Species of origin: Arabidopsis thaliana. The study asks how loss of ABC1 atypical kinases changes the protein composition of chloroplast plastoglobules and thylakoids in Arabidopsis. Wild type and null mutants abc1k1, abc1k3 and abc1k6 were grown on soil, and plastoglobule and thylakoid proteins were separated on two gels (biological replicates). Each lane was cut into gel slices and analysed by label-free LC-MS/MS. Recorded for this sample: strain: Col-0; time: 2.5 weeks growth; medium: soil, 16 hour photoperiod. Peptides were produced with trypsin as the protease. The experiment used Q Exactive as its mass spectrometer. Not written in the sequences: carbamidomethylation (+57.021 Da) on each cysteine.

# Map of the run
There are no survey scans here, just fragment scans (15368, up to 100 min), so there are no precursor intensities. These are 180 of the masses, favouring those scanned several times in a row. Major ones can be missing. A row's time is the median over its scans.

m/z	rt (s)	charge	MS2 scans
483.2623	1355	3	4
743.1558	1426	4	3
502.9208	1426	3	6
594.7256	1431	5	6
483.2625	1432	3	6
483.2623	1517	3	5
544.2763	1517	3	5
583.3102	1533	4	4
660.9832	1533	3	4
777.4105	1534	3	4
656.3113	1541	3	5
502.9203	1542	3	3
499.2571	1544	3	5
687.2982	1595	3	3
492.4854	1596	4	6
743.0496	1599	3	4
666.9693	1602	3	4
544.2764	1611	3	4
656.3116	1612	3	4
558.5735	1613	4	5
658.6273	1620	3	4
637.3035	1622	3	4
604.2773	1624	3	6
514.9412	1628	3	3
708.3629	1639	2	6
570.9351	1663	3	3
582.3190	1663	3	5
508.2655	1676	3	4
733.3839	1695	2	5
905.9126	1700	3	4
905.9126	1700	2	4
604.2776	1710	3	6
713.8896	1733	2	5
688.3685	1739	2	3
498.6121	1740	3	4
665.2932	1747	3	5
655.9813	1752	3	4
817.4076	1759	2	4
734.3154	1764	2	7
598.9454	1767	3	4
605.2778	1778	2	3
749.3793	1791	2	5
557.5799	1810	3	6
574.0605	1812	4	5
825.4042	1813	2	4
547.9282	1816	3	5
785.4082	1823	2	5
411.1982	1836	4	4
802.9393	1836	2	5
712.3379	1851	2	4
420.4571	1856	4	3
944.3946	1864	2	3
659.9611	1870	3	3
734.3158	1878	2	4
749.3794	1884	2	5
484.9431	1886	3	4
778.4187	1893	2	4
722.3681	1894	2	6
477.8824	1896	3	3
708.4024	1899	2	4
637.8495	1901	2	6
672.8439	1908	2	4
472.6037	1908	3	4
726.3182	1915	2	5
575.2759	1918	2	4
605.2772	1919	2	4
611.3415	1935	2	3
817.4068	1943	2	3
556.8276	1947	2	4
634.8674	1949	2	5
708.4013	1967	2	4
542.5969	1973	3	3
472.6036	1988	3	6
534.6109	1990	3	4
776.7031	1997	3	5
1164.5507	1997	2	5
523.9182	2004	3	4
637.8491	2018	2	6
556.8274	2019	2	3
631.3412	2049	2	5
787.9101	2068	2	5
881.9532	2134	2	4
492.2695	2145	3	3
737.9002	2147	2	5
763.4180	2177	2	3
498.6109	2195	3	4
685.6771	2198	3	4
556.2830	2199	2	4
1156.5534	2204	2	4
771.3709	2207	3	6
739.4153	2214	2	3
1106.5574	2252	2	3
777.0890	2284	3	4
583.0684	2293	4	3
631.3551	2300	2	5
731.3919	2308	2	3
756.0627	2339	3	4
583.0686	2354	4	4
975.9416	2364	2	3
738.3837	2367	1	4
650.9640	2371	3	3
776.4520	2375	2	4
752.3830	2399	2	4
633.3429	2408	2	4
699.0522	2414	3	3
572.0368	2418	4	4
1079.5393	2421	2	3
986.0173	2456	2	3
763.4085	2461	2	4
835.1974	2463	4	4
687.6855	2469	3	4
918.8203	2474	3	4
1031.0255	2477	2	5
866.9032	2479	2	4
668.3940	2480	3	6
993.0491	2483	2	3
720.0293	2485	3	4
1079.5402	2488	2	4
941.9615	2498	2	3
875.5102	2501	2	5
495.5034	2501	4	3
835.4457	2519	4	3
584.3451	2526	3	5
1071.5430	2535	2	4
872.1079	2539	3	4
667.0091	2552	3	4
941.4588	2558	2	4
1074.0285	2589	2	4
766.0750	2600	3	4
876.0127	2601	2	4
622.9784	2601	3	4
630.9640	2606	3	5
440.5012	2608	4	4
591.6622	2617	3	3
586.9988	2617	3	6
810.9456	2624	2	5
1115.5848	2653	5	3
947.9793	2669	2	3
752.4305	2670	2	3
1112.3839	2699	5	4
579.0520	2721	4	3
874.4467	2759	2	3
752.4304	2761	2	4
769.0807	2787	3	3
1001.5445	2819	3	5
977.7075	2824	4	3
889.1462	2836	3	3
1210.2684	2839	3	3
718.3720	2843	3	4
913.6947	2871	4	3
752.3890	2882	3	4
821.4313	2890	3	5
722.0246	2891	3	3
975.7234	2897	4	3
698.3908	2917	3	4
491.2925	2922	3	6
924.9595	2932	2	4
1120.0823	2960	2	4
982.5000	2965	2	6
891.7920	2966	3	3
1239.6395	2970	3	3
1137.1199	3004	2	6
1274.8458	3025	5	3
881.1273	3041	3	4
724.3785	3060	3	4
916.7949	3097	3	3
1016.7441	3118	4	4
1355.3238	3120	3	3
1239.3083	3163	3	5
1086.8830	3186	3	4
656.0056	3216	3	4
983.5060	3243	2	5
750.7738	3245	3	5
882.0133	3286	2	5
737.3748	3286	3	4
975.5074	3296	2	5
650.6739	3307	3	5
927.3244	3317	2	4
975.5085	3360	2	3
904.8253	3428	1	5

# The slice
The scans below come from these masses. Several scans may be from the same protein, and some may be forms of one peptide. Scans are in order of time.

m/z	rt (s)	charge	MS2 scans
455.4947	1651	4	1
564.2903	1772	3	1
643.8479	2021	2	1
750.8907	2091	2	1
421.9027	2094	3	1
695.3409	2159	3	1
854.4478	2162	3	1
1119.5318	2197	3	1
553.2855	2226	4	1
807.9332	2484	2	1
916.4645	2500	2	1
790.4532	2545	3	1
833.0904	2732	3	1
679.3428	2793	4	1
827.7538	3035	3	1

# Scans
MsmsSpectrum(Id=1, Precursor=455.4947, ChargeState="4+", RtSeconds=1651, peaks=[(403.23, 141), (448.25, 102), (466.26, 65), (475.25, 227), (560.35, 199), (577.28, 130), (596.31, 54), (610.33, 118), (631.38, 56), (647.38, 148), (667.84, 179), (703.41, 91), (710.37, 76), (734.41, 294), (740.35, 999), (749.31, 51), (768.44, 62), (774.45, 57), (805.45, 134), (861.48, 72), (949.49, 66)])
First choice: EAGLKEEIGSASSGIDKK
Confidence: 90%
Matched peaks:
- 403.23: y8(2+)
- 475.25: y10(2+)
- 560.35: y5
- 596.31: y12(2+)
- 647.38: y6
- 734.41: y7
- 740.35: b7-17
- 805.45: y8
- 949.49: y10

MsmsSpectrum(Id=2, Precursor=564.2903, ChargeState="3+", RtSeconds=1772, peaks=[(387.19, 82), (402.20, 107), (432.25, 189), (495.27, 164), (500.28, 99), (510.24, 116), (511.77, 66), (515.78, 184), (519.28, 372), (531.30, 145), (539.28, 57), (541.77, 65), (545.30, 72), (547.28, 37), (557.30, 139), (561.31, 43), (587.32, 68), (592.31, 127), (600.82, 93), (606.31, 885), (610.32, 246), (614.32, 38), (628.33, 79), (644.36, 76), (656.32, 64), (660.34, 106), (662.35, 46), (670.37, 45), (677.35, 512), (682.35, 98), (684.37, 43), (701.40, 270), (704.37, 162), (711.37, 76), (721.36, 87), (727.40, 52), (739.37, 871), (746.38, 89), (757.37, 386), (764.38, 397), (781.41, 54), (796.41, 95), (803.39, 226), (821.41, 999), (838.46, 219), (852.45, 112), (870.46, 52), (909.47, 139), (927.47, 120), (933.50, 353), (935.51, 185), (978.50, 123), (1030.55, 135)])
Relative to scan 1, the neutral mass is about 128.10 Da lighter. Shifted by that mass: scan 1's y5 to 432.25 (y4 here), y6 to 519.28 (y5 here), y7 to 606.31 (y6 here), y8 to 677.35 (y7 here), y10 to 821.41 (y9 here).
First choice: EAGLKEEIGSASSGIDK
Confidence: 99%
Matched peaks:
- 402.20: y9-18(2+)
- 432.25: y4
- 500.28: int LKEE
- 519.28: y5
- 606.31: y6
- 610.32: b6-18
- 628.33: b6
- 677.35: y7
- 739.37: b7-18
- 746.38: y8-18
- 757.37: b7
- 764.38: y8
- 781.41: y16(2+)
- 803.39: y9-18
- 821.41: y9
- 852.45: b8-18
- 870.46: b8
- 909.47: b9-18
- 927.47: b9

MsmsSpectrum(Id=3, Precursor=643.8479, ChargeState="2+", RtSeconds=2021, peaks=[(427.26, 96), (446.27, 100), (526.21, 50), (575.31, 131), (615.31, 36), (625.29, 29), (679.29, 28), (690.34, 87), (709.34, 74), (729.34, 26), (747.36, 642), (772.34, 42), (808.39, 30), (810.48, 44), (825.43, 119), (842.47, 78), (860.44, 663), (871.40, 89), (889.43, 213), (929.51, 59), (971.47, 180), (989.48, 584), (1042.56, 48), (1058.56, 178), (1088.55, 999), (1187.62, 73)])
First choice: VVVELGDEIDAK
Confidence: 99%
Matched peaks:
- 427.26: b4
- 446.27: y4
- 575.31: y5
- 690.34: y6
- 729.34: y7-18
- 747.36: y7
- 860.44: y8
- 971.47: y9-18
- 989.48: y9
- 1088.55: y10
- 1187.62: y11

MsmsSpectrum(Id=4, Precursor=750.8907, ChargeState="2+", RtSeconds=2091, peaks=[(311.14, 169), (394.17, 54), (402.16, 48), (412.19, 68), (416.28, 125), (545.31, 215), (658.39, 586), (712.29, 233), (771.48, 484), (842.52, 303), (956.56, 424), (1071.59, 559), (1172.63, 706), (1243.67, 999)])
First choice: EQATDNAILEQIR
Confidence: 99%
Matched peaks:
- 311.14: b3-18
- 545.31: y4
- 658.39: y5
- 712.29: b7-18
- 771.48: y6
- 842.52: y7
- 956.56: y8
- 1071.59: y9
- 1172.63: y10
- 1243.67: y11

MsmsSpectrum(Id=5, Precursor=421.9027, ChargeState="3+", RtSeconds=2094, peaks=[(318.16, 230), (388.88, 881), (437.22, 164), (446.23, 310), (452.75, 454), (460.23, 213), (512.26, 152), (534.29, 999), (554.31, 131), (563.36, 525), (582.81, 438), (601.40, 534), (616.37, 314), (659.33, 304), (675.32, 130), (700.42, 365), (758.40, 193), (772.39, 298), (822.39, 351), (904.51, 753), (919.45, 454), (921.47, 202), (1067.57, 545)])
First choice: VPYGFHGLFVK
Confidence: 99%
Matched peaks:
- 388.88: y10(3+)
- 452.75: y8(2+)
- 534.29: y9(2+)
- 563.36: y5
- 582.81: y10(2+)
- 700.42: y6
- 904.51: y8
- 1067.57: y9

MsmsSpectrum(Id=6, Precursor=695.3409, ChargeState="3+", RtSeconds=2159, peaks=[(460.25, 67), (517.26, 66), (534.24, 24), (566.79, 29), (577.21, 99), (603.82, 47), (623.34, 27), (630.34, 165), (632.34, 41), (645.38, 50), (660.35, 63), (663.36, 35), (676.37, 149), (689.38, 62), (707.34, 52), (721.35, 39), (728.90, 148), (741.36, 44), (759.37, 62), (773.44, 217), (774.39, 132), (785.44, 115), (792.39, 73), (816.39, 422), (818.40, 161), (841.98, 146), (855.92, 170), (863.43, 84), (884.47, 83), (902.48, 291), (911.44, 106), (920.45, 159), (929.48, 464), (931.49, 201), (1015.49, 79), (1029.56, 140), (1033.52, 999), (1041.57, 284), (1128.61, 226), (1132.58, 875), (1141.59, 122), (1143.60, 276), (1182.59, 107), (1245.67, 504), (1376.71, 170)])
First choice: LMEYGNMLVMEQENVKR
Confidence: 99%
Matched peaks:
- 517.26: y8(2+)
- 566.79: y9(2+)
- 623.34: y10(2+)
- 645.38: y5
- 773.44: y6
- 774.39: y13(2+)
- 855.92: y14(2+)
- 884.47: y7-18
- 902.48: y7
- 911.44: y15-18(2+)
- 920.45: y15(2+)
- 1033.52: y8
- 1132.58: y9
- 1245.67: y10
- 1376.71: y11

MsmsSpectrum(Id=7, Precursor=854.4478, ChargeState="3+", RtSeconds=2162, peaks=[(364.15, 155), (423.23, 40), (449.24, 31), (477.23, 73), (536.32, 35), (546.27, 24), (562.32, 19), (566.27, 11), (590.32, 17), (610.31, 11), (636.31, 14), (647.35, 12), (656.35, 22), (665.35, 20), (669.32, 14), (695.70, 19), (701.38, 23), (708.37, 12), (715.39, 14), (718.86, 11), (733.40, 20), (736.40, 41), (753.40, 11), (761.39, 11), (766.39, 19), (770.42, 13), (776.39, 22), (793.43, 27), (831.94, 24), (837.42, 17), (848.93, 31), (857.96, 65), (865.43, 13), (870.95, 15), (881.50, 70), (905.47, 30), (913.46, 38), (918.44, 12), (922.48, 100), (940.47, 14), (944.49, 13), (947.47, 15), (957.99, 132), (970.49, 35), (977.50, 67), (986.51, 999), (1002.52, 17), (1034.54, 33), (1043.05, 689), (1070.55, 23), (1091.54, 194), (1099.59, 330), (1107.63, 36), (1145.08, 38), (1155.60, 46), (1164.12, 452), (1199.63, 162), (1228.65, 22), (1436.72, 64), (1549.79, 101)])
First choice: YAELLGAEERPLKPEEAELFEK
Confidence: 99%
Matched peaks:
- 364.15: b3
- 423.23: y3
- 449.24: a4
- 477.23: b4
- 536.32: y4
- 546.27: y9(2+)
- 590.32: b5
- 610.31: y10(2+)
- 647.35: b6
- 665.35: y5
- 715.39: y12(2+)
- 733.40: y19(3+)
- 736.40: y6
- 793.43: y13(2+)
- 848.93: b15(2+)
- 857.96: y14(2+)
- 865.43: y7
- 913.46: b16(2+)
- 922.48: y15(2+)
- 940.47: b17-17(2+)
- 957.99: y16(2+)
- 977.50: y17-18(2+)
- 986.51: y17(2+)
- 1034.54: y18-17(2+)
- 1043.05: y18(2+)
- 1091.54: y9
- 1099.59: y19(2+)
- 1155.60: y20-17(2+)
- 1164.12: y20(2+)
- 1199.63: y21(2+)

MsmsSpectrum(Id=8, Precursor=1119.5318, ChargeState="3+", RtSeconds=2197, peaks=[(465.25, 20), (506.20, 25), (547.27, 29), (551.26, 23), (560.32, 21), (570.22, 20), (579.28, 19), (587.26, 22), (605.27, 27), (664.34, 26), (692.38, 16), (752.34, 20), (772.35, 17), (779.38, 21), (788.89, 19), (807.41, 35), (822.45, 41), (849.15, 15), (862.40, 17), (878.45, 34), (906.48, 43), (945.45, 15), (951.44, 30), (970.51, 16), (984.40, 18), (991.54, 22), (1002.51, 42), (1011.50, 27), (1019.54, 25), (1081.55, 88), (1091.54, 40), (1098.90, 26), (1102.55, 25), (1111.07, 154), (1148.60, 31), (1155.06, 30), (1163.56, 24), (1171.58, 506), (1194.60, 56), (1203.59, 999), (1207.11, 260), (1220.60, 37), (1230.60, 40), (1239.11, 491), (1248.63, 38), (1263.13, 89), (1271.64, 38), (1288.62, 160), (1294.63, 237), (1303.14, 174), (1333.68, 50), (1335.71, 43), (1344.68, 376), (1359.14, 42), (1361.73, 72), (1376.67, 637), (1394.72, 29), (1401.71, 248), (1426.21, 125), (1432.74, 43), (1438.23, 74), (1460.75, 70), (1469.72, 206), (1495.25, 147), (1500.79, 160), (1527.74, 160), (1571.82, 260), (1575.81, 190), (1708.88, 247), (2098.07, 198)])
First choice: GM(+15.99)VDSVFQAPM(+15.99)GTGTHHAVLSSYEYVSQGLR
Confidence: 99%
Matched peaks:
- 506.20: b5
- 560.32: y5
- 587.26: b6-18
- 605.27: b6
- 752.34: b7
- 822.45: y7
- 862.40: b8-18
- 951.44: b9
- 1002.51: y18(2+)
- 1081.55: y20(2+)
- 1155.06: y21(2+)
- 1171.58: y22-64(2+)
- 1194.60: y22-18(2+)
- 1203.59: y22(2+)
- 1207.11: y23-64(2+)
- 1230.60: y23-17(2+)
- 1239.11: y23(2+)
- 1288.62: y11
- 1294.63: y24-17(2+)
- 1303.14: y24(2+)
- 1344.68: y25-64(2+)
- 1376.67: y25(2+)
- 1401.71: y12
- 1426.21: y26(2+)
- 1469.72: y27(2+)
- 1500.79: y13
- 1571.82: y14
- 1708.88: y15

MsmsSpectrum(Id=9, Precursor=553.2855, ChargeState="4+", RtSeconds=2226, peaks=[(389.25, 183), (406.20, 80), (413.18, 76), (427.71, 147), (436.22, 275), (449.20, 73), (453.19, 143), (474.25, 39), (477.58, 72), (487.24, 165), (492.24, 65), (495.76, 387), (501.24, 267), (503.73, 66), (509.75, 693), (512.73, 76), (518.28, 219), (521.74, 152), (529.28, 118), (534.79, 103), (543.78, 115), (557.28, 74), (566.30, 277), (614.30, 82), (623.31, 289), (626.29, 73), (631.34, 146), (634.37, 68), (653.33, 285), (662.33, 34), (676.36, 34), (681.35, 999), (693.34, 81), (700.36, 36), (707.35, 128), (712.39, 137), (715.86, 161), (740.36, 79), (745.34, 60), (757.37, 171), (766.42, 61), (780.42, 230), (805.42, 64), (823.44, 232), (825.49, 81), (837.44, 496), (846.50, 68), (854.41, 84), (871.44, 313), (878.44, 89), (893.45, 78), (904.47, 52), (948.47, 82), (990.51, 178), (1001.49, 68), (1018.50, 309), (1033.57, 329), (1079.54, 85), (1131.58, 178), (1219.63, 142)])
First choice: KREDVENFINQGVYEIEK
Confidence: 99%
Matched peaks:
- 427.71: b7-17(2+)
- 436.22: b7(2+)
- 449.20: int GVYE
- 474.25: y8-18(2+)
- 477.58: b12(3+)
- 501.24: b8-17(2+)
- 509.75: b8(2+)
- 518.28: y4
- 566.30: b9(2+)
- 623.31: b10(2+)
- 681.35: y5
- 707.35: b12-17(2+)
- 715.86: b12(2+)
- 740.36: b6-17
- 780.42: y6
- 837.44: y7
- 854.41: b7-17
- 948.47: y8-17
- 990.51: a8
- 1018.50: b8
- 1079.54: y9
- 1131.58: b9

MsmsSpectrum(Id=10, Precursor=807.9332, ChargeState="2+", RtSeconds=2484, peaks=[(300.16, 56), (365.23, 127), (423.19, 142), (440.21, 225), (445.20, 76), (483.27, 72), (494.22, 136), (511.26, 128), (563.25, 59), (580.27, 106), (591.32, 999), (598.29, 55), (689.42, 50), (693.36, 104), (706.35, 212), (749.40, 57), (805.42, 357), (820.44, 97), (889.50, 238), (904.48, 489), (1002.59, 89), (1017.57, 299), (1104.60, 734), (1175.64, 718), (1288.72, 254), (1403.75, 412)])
First choice: NPDLASLVVDPEFAK
Confidence: 90%
Matched peaks:
- 423.19: b4-17
- 440.21: b4
- 511.26: b5
- 580.27: b6-18
- 591.32: y5
- 598.29: b6
- 693.36: b7-18
- 706.35: y6
- 805.42: y7
- 904.48: y8
- 1017.57: y9
- 1104.60: y10
- 1175.64: y11
- 1288.72: y12
- 1403.75: y13

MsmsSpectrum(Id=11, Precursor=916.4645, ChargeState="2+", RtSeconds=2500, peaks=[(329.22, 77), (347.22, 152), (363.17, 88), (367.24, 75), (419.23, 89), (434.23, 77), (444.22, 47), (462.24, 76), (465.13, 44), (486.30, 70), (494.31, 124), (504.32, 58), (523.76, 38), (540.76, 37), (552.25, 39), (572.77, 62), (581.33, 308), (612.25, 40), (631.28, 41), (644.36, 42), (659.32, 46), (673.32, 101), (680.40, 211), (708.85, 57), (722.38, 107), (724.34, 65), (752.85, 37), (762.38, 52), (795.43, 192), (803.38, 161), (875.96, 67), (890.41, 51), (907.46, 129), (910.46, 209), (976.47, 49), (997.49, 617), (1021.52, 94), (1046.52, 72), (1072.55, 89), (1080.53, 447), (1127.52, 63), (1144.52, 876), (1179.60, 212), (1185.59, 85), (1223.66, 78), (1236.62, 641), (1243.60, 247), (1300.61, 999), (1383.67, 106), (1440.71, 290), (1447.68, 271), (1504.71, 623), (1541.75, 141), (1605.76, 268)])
First choice: LLTGFGVM(+15.99)SDDVSFLSK
Confidence: 99%
Matched peaks:
- 329.22: y3-18
- 347.22: y3
- 367.24: b4-18
- 419.23: int LTGF
- 465.13: int M(+15.99)SDD
- 494.31: y4
- 540.76: y10-64(2+)
- 572.77: y10(2+)
- 581.33: y5
- 680.40: y6
- 724.34: y13(2+)
- 752.85: y14(2+)
- 795.43: y7
- 803.38: y15(2+)
- 907.46: parent-18(2+)
- 910.46: y8
- 997.49: y9
- 1080.53: y10-64
- 1144.52: y10
- 1179.60: y11-64
- 1236.62: y12-64
- 1243.60: y11
- 1300.61: y12
- 1440.71: y14-64
- 1447.68: y13
- 1504.71: y14
- 1541.75: y15-64
- 1605.76: y15

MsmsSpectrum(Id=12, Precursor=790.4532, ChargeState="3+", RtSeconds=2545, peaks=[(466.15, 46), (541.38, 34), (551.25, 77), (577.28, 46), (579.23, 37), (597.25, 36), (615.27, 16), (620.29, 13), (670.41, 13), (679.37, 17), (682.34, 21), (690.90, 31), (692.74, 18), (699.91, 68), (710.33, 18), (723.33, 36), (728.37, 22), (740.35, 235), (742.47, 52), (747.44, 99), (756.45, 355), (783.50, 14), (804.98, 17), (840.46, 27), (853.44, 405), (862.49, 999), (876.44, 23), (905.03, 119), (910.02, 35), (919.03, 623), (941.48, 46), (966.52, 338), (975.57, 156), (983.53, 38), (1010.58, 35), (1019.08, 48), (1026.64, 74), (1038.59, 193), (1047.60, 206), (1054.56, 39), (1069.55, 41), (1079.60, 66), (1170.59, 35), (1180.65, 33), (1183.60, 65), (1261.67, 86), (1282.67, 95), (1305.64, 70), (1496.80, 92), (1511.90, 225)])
First choice: KVTLVELSRPSTSLPDILSGIGS
Confidence: 99%
Matched peaks:
- 541.38: b5
- 670.41: b6
- 690.90: b13-18(2+)
- 699.91: b13(2+)
- 747.44: b14-18(2+)
- 756.45: b14(2+)
- 783.50: b7
- 804.98: b15(2+)
- 840.46: y9-18
- 862.49: b16(2+)
- 910.02: b17-18(2+)
- 919.03: b17(2+)
- 975.57: b18(2+)
- 1010.58: b19-17(2+)
- 1019.08: b19(2+)
- 1026.64: b9
- 1038.59: b20-18(2+)
- 1047.60: b20(2+)
- 1511.90: b14

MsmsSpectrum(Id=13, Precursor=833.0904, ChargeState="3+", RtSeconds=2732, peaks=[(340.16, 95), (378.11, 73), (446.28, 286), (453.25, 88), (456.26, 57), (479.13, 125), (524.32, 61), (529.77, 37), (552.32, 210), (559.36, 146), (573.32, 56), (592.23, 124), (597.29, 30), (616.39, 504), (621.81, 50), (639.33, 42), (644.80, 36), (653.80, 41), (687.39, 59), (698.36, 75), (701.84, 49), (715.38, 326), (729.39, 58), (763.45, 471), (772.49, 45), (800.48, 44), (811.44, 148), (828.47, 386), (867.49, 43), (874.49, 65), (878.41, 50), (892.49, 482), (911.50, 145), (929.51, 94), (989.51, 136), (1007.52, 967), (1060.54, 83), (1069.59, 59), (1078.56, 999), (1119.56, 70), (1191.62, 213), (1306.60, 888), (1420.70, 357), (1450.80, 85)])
First choice: VPNQLYLTM(+15.99)DDLADEFGIGTLR
Confidence: 90%
Matched peaks:
- 453.25: int PNQL
- 524.32: a5
- 552.32: b5
- 559.36: y5
- 616.39: y6
- 698.36: b6-17
- 715.38: b6
- 729.39: int PNQLYL
- 763.45: y7
- 811.44: b7-17
- 828.47: b7
- 874.49: y8-18
- 892.49: y8
- 911.50: b8-18
- 929.51: b8
- 989.51: y9-18
- 1007.52: y9
- 1060.54: y10-18
- 1078.56: y10
- 1306.60: b11

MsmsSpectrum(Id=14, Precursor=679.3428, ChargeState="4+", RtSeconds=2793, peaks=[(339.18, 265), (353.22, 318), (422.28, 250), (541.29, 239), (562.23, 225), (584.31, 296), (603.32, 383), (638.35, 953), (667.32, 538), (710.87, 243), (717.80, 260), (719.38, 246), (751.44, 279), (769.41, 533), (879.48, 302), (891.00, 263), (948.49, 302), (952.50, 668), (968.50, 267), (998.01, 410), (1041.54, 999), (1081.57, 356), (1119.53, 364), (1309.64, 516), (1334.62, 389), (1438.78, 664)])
First choice: ENLEFSTDELVKEVENSISEFKK
Confidence: 90%
Matched peaks:
- 422.28: y3
- 541.29: y9(2+)
- 638.35: y5
- 710.87: y12-17(2+)
- 719.38: y12(2+)
- 751.44: y6
- 952.50: y8
- 998.01: y17(2+)
- 1041.54: y18(2+)
- 1081.57: y9
- 1309.64: y11

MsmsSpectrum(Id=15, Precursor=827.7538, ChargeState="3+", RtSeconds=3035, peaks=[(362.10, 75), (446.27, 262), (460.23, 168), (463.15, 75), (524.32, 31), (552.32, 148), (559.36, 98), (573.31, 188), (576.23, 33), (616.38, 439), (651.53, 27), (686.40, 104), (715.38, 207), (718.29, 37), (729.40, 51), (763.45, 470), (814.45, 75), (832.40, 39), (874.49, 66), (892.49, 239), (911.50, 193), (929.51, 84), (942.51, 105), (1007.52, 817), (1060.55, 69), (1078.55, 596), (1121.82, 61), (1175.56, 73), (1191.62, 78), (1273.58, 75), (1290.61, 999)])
Against scan 13, this peptide measures about 16.01 Da lighter. Recurring here: that scan's b6, b8, y5, y6, y7, y8, y9 and y10. Moved by the same mass: that scan's b11 to 1290.61.
First choice: VPNQLYLTMDDLADEFGIGTLR
Confidence: 99%
Matched peaks:
- 362.10: int MDD
- 446.27: y4
- 463.15: int TMDD
- 524.32: a5
- 552.32: b5
- 559.36: y5
- 616.38: y6
- 715.38: b6
- 763.45: y7
- 874.49: y8-18
- 892.49: y8
- 911.50: b8-18
- 929.51: b8
- 1007.52: y9
- 1060.55: b9
- 1078.55: y10
- 1175.56: b10
- 1191.62: y11
- 1273.58: b11-17
- 1290.61: b11

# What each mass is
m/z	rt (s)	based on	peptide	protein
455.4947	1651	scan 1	EAGLKEEIGSASSGIDKK	PGD1
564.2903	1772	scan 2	EAGLKEEIGSASSGIDK	PGD1
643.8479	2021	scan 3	VVVELGDEIDAK	TIG
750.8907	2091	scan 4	EQATDNAILEQIR	TIG
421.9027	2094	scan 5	VPYGFHGLFVK	CCD4
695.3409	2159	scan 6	LMEYGNMLVMEQENVKR	RCA
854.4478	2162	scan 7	YAELLGAEERPLKPEEAELFEK	SPPA
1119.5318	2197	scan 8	GM(+15.99)VDSVFQAPM(+15.99)GTGTHHAVLSSYEYVSQGLR	RCA
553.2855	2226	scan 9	KREDVENFINQGVYEIEK	SPPA
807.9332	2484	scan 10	NPDLASLVVDPEFAK	PGD1
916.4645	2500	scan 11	LLTGFGVM(+15.99)SDDVSFLSK	KEA3
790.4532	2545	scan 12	KVTLVELSRPSTSLPDILSGIGS	SPPA
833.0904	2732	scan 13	VPNQLYLTM(+15.99)DDLADEFGIGTLR	SIR
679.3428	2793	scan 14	ENLEFSTDELVKEVENSISEFKK	TIG
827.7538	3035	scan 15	VPNQLYLTMDDLADEFGIGTLR	SIR

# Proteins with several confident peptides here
- Scans 1, 2 and 10: 3 peptides of 6-phosphogluconate dehydrogenase, decarboxylating 1, chloroplastic (PGD1, Q9SH69). These scans cover residues 311-328 and 394-408 of its 487 residues.
- Scans 3, 4 and 14: 3 peptides of Trigger factor-like protein TIG, Chloroplastic (TIG, Q8S9L5). These scans cover residues 232-243, 400-412 and 487-509 of its 547 residues.
- Scans 6 and 8: 2 peptides of Ribulose bisphosphate carboxylase/oxygenase activase, chloroplastic (RCA, P10896). These scans cover residues 90-120 and 393-409 of its 474 residues.
- Scans 7, 9 and 12: 3 peptides of Serine protease SPPA, chloroplastic (SPPA, Q9C9C0). These scans cover residues 302-319, 511-532 and 600-622 of its 677 residues.